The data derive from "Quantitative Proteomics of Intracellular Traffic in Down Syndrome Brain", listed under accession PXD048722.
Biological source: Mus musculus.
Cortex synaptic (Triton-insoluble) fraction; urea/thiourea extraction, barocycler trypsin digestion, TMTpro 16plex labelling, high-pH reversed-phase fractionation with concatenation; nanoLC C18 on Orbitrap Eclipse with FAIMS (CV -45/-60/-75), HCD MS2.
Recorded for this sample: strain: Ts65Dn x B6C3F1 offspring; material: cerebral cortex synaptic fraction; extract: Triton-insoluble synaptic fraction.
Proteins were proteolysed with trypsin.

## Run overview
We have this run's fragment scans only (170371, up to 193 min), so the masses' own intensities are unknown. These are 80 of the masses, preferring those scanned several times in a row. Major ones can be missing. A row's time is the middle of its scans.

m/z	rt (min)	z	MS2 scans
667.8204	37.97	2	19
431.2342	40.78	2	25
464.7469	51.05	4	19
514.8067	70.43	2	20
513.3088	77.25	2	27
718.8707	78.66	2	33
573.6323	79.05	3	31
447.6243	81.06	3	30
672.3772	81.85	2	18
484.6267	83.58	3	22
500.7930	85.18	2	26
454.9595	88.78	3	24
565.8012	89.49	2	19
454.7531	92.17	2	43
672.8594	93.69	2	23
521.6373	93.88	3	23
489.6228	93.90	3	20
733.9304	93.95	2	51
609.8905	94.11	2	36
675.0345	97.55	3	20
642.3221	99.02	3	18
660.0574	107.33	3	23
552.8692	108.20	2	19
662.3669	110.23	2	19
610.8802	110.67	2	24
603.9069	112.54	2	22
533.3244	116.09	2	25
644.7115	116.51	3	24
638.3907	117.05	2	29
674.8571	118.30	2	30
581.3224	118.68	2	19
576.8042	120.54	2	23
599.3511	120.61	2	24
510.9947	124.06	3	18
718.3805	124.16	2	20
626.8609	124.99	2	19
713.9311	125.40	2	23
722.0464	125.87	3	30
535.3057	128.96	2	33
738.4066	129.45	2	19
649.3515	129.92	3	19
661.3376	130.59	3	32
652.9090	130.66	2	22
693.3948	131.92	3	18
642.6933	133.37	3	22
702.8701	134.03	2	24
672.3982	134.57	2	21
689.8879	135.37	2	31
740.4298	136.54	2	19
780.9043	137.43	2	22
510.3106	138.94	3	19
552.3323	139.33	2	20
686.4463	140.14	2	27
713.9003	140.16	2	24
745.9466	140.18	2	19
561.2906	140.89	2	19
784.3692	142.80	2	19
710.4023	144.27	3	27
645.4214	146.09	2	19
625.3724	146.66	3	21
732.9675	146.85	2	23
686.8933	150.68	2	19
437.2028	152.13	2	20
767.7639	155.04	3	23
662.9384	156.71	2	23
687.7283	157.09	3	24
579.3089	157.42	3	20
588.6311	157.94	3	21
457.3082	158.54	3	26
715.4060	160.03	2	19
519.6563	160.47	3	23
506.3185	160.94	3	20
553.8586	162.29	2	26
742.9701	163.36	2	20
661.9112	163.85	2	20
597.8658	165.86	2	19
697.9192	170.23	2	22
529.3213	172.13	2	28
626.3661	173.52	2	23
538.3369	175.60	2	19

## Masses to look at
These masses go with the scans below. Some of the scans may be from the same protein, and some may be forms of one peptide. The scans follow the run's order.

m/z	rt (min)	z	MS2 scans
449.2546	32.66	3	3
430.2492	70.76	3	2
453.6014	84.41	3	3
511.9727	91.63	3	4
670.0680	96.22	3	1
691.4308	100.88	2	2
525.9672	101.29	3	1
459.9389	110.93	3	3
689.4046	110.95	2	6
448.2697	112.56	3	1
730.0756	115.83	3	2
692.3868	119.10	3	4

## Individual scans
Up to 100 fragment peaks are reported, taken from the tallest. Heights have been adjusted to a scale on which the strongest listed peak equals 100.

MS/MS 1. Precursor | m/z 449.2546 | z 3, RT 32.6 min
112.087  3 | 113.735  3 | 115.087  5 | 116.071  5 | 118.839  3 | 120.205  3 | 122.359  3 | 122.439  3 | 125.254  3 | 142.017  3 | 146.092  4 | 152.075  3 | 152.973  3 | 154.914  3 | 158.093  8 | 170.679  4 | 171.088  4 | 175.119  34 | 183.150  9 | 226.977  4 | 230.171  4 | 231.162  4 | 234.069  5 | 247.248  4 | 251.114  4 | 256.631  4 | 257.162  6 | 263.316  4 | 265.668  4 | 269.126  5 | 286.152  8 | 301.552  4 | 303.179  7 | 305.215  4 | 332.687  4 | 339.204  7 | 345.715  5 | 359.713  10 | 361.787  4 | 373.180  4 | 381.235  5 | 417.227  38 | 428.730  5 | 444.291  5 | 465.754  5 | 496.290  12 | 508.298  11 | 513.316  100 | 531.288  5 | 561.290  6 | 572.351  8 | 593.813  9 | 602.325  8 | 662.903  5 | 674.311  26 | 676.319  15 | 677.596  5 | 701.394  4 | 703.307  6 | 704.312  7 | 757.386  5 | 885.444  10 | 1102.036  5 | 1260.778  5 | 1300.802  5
Peak annotations: 513.316 [y(4)+], 417.227 [b(4)++], 175.119 [y(1)+], 496.290 [y(4)-NH3+], 885.444 [y(7)+], 359.713 [b(3)++], 158.093 [y(1)-NH3+], 286.152 [y(2)-NH3+], 572.351 [b(2)-NH3+], 303.179 [y(2)+], 339.204 [int(PLQ)], 257.162 [y(4)++], 465.754 [b(5)++], 757.386 [y(6)+], 701.394 [b(3)-NH3+], 305.215 [intact tag], 231.162 [b(1)++], 112.087 [immonium R-NH3]
Matches: {"(+304.21)-RQEDPLQR": 0.99}

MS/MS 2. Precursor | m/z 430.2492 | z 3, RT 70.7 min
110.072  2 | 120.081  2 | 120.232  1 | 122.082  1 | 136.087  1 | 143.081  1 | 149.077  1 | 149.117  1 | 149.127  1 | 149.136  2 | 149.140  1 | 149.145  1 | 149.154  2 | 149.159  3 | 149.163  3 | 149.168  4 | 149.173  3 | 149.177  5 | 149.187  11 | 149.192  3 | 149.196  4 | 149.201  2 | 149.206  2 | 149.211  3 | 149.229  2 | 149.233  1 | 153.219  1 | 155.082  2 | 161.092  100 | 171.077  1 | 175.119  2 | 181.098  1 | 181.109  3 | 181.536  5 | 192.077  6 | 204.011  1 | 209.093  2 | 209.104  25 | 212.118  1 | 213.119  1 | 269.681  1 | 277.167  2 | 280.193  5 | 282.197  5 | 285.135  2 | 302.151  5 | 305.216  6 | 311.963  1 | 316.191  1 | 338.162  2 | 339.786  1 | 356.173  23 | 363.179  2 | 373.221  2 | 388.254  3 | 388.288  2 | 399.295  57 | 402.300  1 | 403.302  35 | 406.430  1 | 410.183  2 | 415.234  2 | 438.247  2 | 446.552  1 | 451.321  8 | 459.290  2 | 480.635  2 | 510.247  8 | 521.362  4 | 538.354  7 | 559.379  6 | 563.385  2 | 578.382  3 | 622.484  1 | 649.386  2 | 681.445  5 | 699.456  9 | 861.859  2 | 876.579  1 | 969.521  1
Peak annotations: 209.104 [b(2)+], 356.173 [b(3)+], 510.247 [b(5)+], 451.321 [y(1)+], 538.354 [y(2)+], 305.216 [intact tag], 181.109 [a(2)+], 120.081 [immonium F], 110.072 [immonium H], 649.386 [y(3)-NH3+], 338.162 [b(3)-H2O+], 269.681 [y(2)++]
Matches: {"AHFPGLQSK(+304.21)": 0.98}

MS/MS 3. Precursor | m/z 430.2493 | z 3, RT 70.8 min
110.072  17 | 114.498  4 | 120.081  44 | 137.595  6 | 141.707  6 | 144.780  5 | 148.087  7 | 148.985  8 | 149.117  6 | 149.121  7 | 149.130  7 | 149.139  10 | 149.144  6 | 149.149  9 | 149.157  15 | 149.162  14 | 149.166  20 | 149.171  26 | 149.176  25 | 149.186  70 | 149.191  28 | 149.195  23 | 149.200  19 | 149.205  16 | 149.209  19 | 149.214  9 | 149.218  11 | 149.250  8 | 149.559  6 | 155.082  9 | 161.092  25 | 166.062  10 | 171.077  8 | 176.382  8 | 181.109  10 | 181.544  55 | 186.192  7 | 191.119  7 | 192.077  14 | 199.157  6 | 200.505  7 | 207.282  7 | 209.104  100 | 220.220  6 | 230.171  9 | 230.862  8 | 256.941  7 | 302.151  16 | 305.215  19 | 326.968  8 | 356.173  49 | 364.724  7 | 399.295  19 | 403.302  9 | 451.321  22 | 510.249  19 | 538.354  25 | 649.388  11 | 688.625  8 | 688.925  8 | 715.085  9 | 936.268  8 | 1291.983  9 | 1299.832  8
Same precursor as scan 2 and at about the same time. The peaks in common include scan 2's b(2)+, b(3)+, b(5)+, y(1)+ and y(2)+.
Peak annotations: 209.104 [b(2)+], 356.173 [b(3)+], 120.081 [immonium F], 538.354 [y(2)+], 451.321 [y(1)+], 305.215 [intact tag], 510.249 [b(5)+], 110.072 [immonium H], 302.151 [int(FPG)], 649.388 [y(3)-NH3+], 181.109 [a(2)+]
Matches: {"AHFPGLQSK(+304.21)": 0.99}

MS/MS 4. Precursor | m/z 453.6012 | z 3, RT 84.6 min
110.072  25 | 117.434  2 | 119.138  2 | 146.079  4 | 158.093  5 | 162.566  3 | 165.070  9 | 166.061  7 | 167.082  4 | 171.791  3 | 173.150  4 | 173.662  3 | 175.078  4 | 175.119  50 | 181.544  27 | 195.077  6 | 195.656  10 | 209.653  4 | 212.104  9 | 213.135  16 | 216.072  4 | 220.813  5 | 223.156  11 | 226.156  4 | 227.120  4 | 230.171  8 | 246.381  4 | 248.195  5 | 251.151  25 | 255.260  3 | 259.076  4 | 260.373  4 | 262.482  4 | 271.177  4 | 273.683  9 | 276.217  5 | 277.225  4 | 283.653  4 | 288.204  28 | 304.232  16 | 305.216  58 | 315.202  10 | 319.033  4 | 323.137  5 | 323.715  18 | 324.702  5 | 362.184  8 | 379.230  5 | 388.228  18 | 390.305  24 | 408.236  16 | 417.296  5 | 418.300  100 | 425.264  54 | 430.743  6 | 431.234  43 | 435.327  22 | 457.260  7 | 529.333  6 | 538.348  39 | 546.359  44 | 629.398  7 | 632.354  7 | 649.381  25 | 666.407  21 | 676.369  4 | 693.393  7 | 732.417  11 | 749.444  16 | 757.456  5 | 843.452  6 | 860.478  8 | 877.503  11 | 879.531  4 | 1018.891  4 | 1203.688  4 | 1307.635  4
Peak annotations: 418.300 [b(1)+], 305.216 [intact tag], 425.264 [y(3)+], 175.119 [y(1)+], 546.359 [b(2)+], 538.348 [y(4)+], 288.204 [y(2)+], 110.072 [immonium H], 649.381 [y(5)-NH3+], 251.151 [int(LH)], 390.305 [a(1)+], 666.407 [y(5)+], 213.135 [y(3)++], 408.236 [y(3)-NH3+], 749.444 [y(6)-CH4SO+], 223.156 [int(LH-CO)], 877.503 [y(7)-CH4SO+], 629.398 [b(3)-CH4SO+], 693.393 [b(3)+], 529.333 [b(2)-NH3+], 158.093 [y(1)-NH3+], 757.456 [b(4)-CH4SO+], 676.369 [b(3)-NH3+], 271.177 [y(2)-NH3+]
Matches: {"(+304.21)-LQM(+15.99)QLHLR": 0.99}

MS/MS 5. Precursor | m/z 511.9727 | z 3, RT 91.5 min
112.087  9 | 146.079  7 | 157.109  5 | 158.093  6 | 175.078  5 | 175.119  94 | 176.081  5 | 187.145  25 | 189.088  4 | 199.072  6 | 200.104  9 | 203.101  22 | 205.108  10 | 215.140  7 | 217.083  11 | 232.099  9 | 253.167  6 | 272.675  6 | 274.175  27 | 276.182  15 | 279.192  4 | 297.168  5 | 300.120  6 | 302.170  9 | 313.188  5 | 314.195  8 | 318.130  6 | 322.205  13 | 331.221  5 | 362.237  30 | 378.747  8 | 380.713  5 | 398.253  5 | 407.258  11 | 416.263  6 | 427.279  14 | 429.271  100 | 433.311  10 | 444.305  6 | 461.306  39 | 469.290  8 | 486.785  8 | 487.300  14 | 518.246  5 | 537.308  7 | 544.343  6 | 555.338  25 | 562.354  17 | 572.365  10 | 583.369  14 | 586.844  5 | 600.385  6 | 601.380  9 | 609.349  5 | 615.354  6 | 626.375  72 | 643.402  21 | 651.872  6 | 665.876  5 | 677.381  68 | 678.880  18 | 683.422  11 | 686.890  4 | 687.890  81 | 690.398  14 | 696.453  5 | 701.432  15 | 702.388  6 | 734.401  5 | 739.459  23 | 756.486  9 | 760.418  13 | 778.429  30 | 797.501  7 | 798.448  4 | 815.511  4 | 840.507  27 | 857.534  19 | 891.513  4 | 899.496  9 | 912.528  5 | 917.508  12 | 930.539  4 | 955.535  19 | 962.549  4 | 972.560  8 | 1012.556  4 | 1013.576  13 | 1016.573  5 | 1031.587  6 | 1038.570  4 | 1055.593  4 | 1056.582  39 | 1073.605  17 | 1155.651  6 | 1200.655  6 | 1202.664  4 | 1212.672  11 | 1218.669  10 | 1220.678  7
Peak annotations: 429.271 [y(7)++], 175.119 [y(1)+], 626.375 [y(5)-NH3+], 677.381 [b(4)+], 461.306 [b(2)+], 1056.582 [y(9)-NH3+], 778.429 [b(5)+], 362.237 [b(1)+], 840.507 [y(7)-NH3+], 187.145 [int(TL-CO)], 555.338 [y(4)-NH3+], 739.459 [y(6)-NH3+], 643.402 [y(5)+], 857.534 [y(7)+], 955.535 [y(8)-NH3+], 1073.605 [y(9)+], 562.354 [b(3)+], 427.279 [y(3)-NH3+], 760.418 [b(5)-H2O+], 322.205 [y(5)++], 217.083 [int(TD)], 433.311 [a(2)+], 572.365 [y(4)+], 756.486 [y(6)+], 200.104 [int(AQ)], 112.087 [immonium R-NH3], 469.290 [int(AQIR)], 486.785 [y(8)++], 972.560 [y(8)+], 314.195 [y(2)-NH3+], 378.747 [y(6)++], 215.140 [int(TL)], 537.308 [y(9)++], 1155.651 [y(10)-NH3+], 158.093 [y(1)-NH3+], 318.130 [int(TDT)], 300.120 [int(TDT-H2O)], 544.343 [b(3)-H2O+], 444.305 [y(3)+], 199.072 [int(TD-H2O)], 331.221 [y(2)+], 313.188 [int(LAQ)], 157.109 [y(1)-H2O+], 586.844 [y(10)++], 398.253 [int(QIR)], 962.549 [b(7)+], 189.088 [int(TD-CO)], 1055.593 [y(9)-H2O+], 891.513 [b(6)+]
Matches: {"(+304.21)-GVTDTLAQIRR": 0.99}

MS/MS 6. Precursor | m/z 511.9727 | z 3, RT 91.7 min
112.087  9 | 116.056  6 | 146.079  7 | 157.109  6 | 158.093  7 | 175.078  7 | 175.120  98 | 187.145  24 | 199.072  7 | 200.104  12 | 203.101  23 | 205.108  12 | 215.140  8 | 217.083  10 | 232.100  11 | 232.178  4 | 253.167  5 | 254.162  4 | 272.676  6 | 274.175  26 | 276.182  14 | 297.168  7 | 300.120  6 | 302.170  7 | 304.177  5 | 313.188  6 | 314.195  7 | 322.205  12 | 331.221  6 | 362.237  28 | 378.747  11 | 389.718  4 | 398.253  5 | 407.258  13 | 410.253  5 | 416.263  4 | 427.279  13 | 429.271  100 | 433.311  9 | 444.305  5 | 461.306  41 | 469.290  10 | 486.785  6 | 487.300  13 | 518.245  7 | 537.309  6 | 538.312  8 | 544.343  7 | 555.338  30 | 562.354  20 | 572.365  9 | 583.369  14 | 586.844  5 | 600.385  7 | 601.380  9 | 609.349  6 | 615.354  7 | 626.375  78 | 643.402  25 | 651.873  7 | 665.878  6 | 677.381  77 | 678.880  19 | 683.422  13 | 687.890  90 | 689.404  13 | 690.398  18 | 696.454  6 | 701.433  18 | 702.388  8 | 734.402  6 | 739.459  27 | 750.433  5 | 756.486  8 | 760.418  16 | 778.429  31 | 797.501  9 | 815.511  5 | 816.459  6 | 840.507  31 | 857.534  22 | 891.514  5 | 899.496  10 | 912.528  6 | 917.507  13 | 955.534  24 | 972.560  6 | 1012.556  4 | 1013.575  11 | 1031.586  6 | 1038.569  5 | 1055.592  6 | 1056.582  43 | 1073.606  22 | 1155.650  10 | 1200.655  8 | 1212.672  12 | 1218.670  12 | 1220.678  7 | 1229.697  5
The same precursor as scan 5 and at about the same time. Recurring here: scan 5's y(6)++, y(7)+, y(7)++, y(8)+, y(8)++, y(9)+, y(9)++ and y(10)++.
Peak annotations: 429.271 [y(7)++], 175.120 [y(1)+], 626.375 [y(5)-NH3+], 677.381 [b(4)+], 1056.582 [y(9)-NH3+], 461.306 [b(2)+], 778.429 [b(5)+], 840.507 [y(7)-NH3+], 555.338 [y(4)-NH3+], 362.237 [b(1)+], 739.459 [y(6)-NH3+], 643.402 [y(5)+], 955.534 [y(8)-NH3+], 187.145 [int(TL-CO)], 1073.606 [y(9)+], 857.534 [y(7)+], 562.354 [b(3)+], 760.418 [b(5)-H2O+], 427.279 [y(3)-NH3+], 322.205 [y(5)++], 200.104 [int(AQ)], 378.747 [y(6)++], 469.290 [int(AQIR)], 1155.650 [y(10)-NH3+], 217.083 [int(TD)], 433.311 [a(2)+], 572.365 [y(4)+], 112.087 [immonium R-NH3], 215.140 [int(TL)], 756.486 [y(6)+], 158.093 [y(1)-NH3+], 544.343 [b(3)-H2O+], 314.195 [y(2)-NH3+], 199.072 [int(TD-H2O)], 972.560 [y(8)+], 313.188 [int(LAQ)], 157.109 [y(1)-H2O+], 486.785 [y(8)++], 1055.592 [y(9)-H2O+], 537.309 [y(9)++], 331.221 [y(2)+], 444.305 [y(3)+], 891.514 [b(6)+], 586.844 [y(10)++], 750.433 [a(5)+], 398.253 [int(QIR)]
Matches: {"(+304.21)-GVTDTLAQIRR": 0.99}

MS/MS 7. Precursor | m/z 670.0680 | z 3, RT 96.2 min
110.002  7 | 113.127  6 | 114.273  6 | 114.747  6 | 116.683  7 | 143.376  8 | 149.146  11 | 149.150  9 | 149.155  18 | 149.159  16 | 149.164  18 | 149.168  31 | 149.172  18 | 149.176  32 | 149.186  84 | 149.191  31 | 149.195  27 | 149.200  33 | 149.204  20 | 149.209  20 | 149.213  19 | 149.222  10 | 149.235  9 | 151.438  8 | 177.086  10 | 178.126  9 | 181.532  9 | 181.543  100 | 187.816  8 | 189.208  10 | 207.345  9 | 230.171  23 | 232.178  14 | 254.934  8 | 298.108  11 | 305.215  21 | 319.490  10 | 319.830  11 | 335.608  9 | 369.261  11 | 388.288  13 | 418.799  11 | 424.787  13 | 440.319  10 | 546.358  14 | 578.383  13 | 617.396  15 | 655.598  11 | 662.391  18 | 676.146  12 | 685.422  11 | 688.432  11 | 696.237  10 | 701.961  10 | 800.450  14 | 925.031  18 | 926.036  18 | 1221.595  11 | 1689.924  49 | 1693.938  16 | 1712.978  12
Peak annotations: 305.215 [intact tag], 662.391 [b(7)++], 800.450 [y(4)+], 685.422 [y(3)+], 418.799 [b(2)++], 369.261 [b(1)++]
Matches: {"(+304.21)-K(+304.21)VAAETDFSK(+304.21)": 0.90}

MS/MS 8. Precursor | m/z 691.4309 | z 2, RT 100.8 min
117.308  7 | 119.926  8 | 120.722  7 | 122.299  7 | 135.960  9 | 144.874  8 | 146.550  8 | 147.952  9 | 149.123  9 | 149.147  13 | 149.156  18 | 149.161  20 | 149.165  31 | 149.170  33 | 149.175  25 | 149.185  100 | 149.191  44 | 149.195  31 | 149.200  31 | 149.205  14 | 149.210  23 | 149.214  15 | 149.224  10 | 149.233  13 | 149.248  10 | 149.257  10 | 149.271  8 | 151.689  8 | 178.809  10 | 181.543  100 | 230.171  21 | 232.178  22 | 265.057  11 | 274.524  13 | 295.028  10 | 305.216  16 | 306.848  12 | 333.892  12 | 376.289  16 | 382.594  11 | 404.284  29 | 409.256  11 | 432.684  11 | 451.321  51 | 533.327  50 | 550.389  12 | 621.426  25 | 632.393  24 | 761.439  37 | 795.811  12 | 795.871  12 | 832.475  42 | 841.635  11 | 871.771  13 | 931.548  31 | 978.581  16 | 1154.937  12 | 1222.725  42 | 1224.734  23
Peak annotations: 451.321 [y(1)+], 533.327 [b(2)+], 832.475 [b(5)+], 761.439 [b(4)+], 931.548 [b(6)+], 404.284 [b(1)+], 621.426 [y(3)+], 632.393 [b(3)+], 978.581 [y(6)+], 376.289 [a(1)+], 305.216 [intact tag], 550.389 [y(2)+]
Matches: {"(+304.21)-VEVEAVK(+304.21)": 0.95}

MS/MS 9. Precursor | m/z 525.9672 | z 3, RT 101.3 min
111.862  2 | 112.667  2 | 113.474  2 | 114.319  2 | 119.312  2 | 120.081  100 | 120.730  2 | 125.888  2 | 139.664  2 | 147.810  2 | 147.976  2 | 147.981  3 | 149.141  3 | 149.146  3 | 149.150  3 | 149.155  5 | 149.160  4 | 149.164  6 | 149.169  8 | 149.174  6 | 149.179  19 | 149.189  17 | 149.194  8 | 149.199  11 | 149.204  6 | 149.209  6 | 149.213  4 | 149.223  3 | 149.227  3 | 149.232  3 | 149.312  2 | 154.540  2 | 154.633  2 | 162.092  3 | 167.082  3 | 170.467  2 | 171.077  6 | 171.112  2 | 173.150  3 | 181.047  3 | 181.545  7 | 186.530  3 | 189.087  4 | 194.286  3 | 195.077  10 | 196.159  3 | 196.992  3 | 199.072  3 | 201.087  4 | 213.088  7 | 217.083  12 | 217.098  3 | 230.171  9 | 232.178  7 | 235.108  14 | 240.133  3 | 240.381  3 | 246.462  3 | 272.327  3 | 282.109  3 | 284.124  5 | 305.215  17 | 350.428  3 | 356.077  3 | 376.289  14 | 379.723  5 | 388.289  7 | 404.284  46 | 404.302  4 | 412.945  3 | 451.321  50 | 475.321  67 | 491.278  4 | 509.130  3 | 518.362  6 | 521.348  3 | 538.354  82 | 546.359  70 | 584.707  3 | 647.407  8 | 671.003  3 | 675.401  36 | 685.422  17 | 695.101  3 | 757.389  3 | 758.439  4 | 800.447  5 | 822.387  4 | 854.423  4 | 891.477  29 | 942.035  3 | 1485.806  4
Peak annotations: 120.081 [immonium F], 538.354 [y(2)+], 546.359 [b(3)+], 475.321 [b(2)+], 451.321 [y(1)+], 404.284 [b(1)+], 675.401 [b(4)+], 891.477 [b(6)+], 305.215 [intact tag], 685.422 [y(3)+], 235.108 [int(FS)], 376.289 [a(1)+], 217.083 [int(TD)], 647.407 [a(4)+], 518.362 [a(3)+], 800.447 [y(4)+], 201.087 [int(AE)], 189.087 [int(TD-CO)], 758.439 [b(5)-H2O+], 217.098 [int(FS-H2O)], 199.072 [int(TD-H2O)]
Matches: {"(+304.21)-VAAETDFSK(+304.21)": 0.99}

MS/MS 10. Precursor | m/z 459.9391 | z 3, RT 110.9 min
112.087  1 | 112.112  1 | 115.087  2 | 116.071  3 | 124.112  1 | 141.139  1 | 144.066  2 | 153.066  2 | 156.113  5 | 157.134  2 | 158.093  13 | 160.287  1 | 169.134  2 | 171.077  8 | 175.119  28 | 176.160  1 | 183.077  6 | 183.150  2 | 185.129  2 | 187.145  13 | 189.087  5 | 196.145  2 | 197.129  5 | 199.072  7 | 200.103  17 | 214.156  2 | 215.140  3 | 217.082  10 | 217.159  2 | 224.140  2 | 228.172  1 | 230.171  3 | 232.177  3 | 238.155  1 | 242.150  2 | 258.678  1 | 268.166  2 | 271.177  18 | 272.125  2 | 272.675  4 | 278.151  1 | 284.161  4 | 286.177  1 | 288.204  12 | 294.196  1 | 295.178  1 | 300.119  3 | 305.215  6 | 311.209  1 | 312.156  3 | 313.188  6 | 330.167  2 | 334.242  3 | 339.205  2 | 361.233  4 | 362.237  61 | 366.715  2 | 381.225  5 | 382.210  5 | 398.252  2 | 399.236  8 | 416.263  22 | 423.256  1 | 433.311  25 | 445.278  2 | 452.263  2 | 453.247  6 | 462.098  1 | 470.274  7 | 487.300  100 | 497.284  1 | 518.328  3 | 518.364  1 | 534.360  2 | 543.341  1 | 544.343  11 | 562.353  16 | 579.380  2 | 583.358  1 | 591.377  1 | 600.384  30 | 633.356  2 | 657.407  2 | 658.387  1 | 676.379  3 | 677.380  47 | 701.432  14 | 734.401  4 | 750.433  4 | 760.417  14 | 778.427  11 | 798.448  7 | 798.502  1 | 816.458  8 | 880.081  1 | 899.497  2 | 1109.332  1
Against scan 5, this peptide measures about 156.10 Da lighter. Shared peaks include that scan's b(1)+, b(3)+, b(4)+, b(5)+ and y(1)+. Moved by the same mass: scan 5's y(3)+ to 288.204 (y(2)+ here), y(4)+ to 416.263 (y(3)+ here), y(5)+ to 487.300 (y(4)+ here), y(6)+ to 600.384 (y(5)+ here), y(7)+ to 701.432 (y(6)+ here).
Peak annotations: 487.300 [y(4)+], 362.237 [b(1)+], 677.380 [b(4)+], 600.384 [y(5)+], 175.119 [y(1)+], 433.311 [a(2)+], 416.263 [y(3)+], 271.177 [y(2)-NH3+], 200.103 [int(AQ)], 562.353 [b(3)+], 701.432 [y(6)+], 760.417 [b(5)-H2O+], 187.145 [int(TL-CO)], 158.093 [y(1)-NH3+], 288.204 [y(2)+], 778.427 [b(5)+], 544.343 [b(3)-H2O+], 217.082 [int(TD)], 399.236 [y(3)-NH3+], 816.458 [y(7)+], 470.274 [y(4)-NH3+], 798.448 [y(7)-H2O+], 199.072 [int(TD-H2O)], 305.215 [intact tag], 313.188 [int(LAQ)], 197.129 [int(TL-H2O)], 189.087 [int(TD-CO)], 750.433 [a(5)+], 334.242 [a(1)+], 312.156 [int(DTL-H2O)], 215.140 [int(TL)], 185.129 [int(LA)], 268.166 [int(TLA-H2O)], 398.252 [y(3)-H2O+], 214.156 [int(QI-CO)], 899.497 [y(8)-H2O+], 534.360 [a(3)+], 157.134 [int(LA-CO)], 242.150 [int(QI)], 330.167 [int(DTL)], 583.358 [y(5)-NH3+], 112.087 [immonium R-NH3], 286.177 [int(TLA)]
Matches: {"(+304.21)-GVTDTLAQIR": 0.99}

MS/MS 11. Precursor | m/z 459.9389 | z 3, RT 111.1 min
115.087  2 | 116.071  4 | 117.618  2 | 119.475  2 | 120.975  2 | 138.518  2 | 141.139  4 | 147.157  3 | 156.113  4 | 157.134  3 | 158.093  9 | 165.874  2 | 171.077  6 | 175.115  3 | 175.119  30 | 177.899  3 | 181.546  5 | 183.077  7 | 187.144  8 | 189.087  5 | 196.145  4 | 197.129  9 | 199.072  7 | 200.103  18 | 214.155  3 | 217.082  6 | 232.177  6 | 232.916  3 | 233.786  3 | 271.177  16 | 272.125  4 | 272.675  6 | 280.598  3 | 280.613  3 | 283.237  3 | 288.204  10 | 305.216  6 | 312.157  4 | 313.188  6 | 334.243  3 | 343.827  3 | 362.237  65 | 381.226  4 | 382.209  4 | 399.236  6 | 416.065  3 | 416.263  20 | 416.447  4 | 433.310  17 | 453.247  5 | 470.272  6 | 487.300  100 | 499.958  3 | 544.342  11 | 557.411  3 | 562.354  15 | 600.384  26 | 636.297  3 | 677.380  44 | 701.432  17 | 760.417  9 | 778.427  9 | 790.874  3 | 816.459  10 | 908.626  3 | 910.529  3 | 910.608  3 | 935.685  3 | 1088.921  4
The same precursor as scan 10 and at about the same time. Recurring here: scan 10's b(5)+, y(1)+, y(2)+, y(3)+, y(4)+, y(5)+, y(6)+ and y(7)+.
Peak annotations: 487.300 [y(4)+], 362.237 [b(1)+], 677.380 [b(4)+], 175.119 [y(1)+], 600.384 [y(5)+], 416.263 [y(3)+], 200.103 [int(AQ)], 701.432 [y(6)+], 433.310 [a(2)+], 271.177 [y(2)-NH3+], 562.354 [b(3)+], 544.342 [b(3)-H2O+], 816.459 [y(7)+], 288.204 [y(2)+], 760.417 [b(5)-H2O+], 158.093 [y(1)-NH3+], 778.427 [b(5)+], 199.072 [int(TD-H2O)], 305.216 [intact tag], 470.272 [y(4)-NH3+], 313.188 [int(LAQ)], 217.082 [int(TD)], 399.236 [y(3)-NH3+], 189.087 [int(TD-CO)], 334.243 [a(1)+]
Matches: {"(+304.21)-GVTDTLAQIR": 0.99}

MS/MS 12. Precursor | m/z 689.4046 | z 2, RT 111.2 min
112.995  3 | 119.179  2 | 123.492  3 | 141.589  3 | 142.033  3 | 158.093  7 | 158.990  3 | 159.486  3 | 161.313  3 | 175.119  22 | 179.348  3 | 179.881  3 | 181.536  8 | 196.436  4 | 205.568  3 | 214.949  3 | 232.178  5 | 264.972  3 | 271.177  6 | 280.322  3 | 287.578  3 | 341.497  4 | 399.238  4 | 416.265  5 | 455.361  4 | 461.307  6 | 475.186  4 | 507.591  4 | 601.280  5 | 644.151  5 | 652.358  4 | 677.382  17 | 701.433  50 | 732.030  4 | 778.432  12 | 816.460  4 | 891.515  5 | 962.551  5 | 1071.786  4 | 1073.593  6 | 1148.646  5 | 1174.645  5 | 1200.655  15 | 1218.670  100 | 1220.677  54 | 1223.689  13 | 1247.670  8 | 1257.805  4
The same neutral mass as scan 11, at another charge and at about the same time. The peaks in common include scan 11's b(4)+, b(5)+, y(1)+, y(3)+, y(6)+ and y(7)+.
Peak annotations: 701.433 [y(6)+], 175.119 [y(1)+], 677.382 [b(4)+], 778.432 [b(5)+], 158.093 [y(1)-NH3+], 1073.593 [b(8)-NH3+], 461.307 [b(2)+], 271.177 [y(2)-NH3+], 891.515 [b(6)+], 962.551 [b(7)+], 416.265 [y(3)+], 816.460 [y(7)+], 399.238 [y(3)-NH3+]
Matches: {"(+304.21)-GVTDTLAQIR": 0.99}

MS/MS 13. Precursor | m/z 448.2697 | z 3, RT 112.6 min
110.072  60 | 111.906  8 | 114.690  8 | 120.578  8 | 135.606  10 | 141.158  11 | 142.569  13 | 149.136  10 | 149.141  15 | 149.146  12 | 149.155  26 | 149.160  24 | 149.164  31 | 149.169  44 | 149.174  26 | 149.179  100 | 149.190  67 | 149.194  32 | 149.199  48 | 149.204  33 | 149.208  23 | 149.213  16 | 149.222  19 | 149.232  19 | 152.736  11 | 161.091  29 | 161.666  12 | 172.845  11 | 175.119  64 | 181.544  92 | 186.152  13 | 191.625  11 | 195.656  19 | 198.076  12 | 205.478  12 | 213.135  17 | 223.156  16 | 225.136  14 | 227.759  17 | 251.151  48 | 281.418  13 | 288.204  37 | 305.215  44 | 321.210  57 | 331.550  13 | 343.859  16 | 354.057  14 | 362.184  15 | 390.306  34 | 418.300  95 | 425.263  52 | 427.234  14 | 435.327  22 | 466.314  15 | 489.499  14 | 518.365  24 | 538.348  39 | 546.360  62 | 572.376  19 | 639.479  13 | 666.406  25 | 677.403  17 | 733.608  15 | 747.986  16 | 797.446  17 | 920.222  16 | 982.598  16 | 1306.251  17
Compared with scan 4, the neutral mass is about 15.99 Da lighter. Recurring here: that scan's b(1)+, b(2)+, y(1)+, y(2)+, y(3)+, y(3)++, y(4)+ and y(5)+. Moved by the same mass: that scan's b(3)+ to 677.403.
Peak annotations: 418.300 [b(1)+], 175.119 [y(1)+], 546.360 [b(2)+], 110.072 [immonium H], 425.263 [y(3)+], 305.215 [intact tag], 538.348 [y(4)+], 288.204 [y(2)+], 390.306 [a(1)+], 666.406 [y(5)+], 518.365 [a(2)+], 797.446 [y(6)+], 677.403 [b(3)+], 213.135 [y(3)++]
Matches: {"(+304.21)-LQMQLHLR": 0.99}

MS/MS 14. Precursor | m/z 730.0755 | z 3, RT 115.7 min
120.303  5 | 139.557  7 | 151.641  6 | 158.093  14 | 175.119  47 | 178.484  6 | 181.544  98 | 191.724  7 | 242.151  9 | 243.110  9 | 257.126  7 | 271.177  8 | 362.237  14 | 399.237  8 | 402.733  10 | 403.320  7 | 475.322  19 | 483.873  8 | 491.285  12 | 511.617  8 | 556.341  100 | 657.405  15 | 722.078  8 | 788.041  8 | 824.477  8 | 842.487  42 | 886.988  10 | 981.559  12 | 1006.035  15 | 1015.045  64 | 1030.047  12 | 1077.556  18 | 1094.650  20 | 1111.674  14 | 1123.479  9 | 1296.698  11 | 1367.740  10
Peak annotations: 556.341 [y(9)++], 175.119 [y(1)+], 842.487 [y(7)+], 1094.650 [y(9)-NH3+], 475.322 [b(2)+], 1077.556 [b(8)+], 657.405 [y(5)+], 1111.674 [y(9)+], 158.093 [y(1)-NH3+], 362.237 [b(1)+], 491.285 [y(8)-NH3++], 981.559 [y(8)-NH3+], 1296.698 [y(11)-NH3+], 1367.740 [y(12)-NH3+], 886.988 [b(14)++], 243.110 [int(QN)], 242.151 [int(LQ)], 399.237 [y(3)-NH3+], 271.177 [y(2)-NH3+], 257.126 [int(QQ)]
Matches: {"(+304.21)-GLQNSASDLRGQLQQLR": 0.90}

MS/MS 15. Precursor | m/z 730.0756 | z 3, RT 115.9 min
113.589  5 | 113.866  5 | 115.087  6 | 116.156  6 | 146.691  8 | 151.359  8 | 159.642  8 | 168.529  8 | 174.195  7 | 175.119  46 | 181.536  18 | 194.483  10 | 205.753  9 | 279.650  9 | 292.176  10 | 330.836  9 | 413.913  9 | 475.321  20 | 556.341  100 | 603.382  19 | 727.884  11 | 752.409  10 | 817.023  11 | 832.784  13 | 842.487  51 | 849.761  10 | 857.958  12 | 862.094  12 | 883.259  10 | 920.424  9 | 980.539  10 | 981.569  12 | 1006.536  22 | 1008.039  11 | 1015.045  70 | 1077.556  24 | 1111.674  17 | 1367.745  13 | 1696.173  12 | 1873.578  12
Same precursor as scan 14 and at about the same time. Shared peaks include that scan's b(2)+, b(8)+, y(1)+, y(7)+, y(9)+ and y(9)++.
Peak annotations: 556.341 [y(9)++], 842.487 [y(7)+], 175.119 [y(1)+], 1077.556 [b(8)+], 475.321 [b(2)+], 603.382 [b(3)+], 1111.674 [y(9)+], 1367.745 [y(12)-NH3+], 981.569 [y(8)-NH3+]
Matches: {"(+304.21)-GLQNSASDLRGQLQQLR": 0.90}

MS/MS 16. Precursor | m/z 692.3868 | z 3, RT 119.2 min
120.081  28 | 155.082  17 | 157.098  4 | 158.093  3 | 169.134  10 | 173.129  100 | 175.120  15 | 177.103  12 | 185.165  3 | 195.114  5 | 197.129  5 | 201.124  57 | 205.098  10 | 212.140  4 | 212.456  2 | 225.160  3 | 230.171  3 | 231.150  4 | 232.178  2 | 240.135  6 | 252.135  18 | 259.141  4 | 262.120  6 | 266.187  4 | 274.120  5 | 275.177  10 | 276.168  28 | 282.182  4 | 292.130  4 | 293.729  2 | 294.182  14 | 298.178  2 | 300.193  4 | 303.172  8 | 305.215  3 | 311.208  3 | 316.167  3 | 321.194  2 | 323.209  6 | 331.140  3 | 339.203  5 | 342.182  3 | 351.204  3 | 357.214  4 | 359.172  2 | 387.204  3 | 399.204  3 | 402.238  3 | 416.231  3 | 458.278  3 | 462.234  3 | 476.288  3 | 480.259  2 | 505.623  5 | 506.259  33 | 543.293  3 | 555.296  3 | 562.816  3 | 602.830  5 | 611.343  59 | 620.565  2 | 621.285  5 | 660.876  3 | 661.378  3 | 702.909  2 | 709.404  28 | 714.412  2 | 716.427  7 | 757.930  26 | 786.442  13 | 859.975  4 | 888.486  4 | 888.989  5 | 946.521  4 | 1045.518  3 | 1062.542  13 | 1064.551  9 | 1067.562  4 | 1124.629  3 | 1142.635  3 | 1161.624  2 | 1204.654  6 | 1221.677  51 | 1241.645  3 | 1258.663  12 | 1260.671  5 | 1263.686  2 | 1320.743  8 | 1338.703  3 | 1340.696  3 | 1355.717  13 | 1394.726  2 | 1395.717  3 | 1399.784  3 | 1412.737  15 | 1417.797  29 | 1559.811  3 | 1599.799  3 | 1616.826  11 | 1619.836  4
Peak annotations: 173.129 [a(2)+], 611.343 [y(8)++], 201.124 [b(2)+], 1221.677 [y(8)+], 506.259 [y(4)+], 1417.797 [y(10)+], 276.168 [y(2)+], 120.081 [immonium F], 709.404 [y(10)++], 757.930 [y(11)++], 252.135 [int(GPP)], 155.082 [int(GP)], 175.120 [y(1)+], 294.182 [int(PPV)], 786.442 [y(12)++], 177.103 [int(GF-CO)], 205.098 [int(GF)], 169.134 [int(PV-CO)], 1320.743 [y(9)+], 716.427 [int(PAK(+304.21)D)], 262.120 [int(GFG)], 1204.654 [y(8)-NH3+], 602.830 [y(8)-NH3++], 195.114 [int(PP)], 621.285 [y(5)+], 888.989 [y(14)++ iso1], 197.129 [int(PV)], 339.203 [b(4)-H2O+], 300.193 [b(3)+], 282.182 [b(3)-H2O+], 946.521 [int(PAK(+304.21)DTE)], 888.486 [y(14)++], 357.214 [b(4)+], 859.975 [y(13)++], 259.141 [y(2)-NH3+], 157.098 [int(VG)], 351.204 [int(GPPV)], 158.093 [y(1)-NH3+], 543.293 [b(6)-H2O+], 305.215 [intact tag], 1124.629 [y(7)+], 1399.784 [y(10)-H2O+], 562.816 [y(7)++], 399.204 [int(FGPP)], 387.204 [y(3)-H2O+], 661.378 [y(9)++ iso1], 660.876 [y(9)++], 359.172 [int(GFGP)]
Matches: {"SLVGFGPPVPAK(+304.21)DTETR": 0.99}

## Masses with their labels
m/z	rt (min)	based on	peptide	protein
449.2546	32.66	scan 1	(+304.21)-RQEDPLQR	Srcin1
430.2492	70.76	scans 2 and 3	AHFPGLQSK(+304.21)	Srcin1
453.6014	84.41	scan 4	(+304.21)-LQM(+15.99)QLHLR	Srcin1
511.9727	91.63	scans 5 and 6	(+304.21)-GVTDTLAQIRR	Srcin1
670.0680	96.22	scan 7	(+304.21)-K(+304.21)VAAETDFSK(+304.21)	Srcin1
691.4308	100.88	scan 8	(+304.21)-VEVEAVK(+304.21)	Srcin1
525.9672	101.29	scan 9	(+304.21)-VAAETDFSK(+304.21)	Srcin1
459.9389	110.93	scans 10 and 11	(+304.21)-GVTDTLAQIR	Srcin1
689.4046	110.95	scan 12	(+304.21)-GVTDTLAQIR	Srcin1
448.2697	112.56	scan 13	(+304.21)-LQMQLHLR	Srcin1
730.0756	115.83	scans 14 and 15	(+304.21)-GLQNSASDLRGQLQQLR	Srcin1
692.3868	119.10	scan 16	SLVGFGPPVPAK(+304.21)DTETR	Srcin1

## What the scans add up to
- Scans 1, 2, 3, 4, 5, 6, 7, 8, 9, 10, 11, 12, 13, 14, 15 and 16: 10 peptides of SRC kinase signaling inhibitor 1 (Srcin1, Q9QWI6). These scans cover residues 617-633, 715-739, 770-777, 845-853, 860-866, 884-894 and 914-923 of its 1250 residues.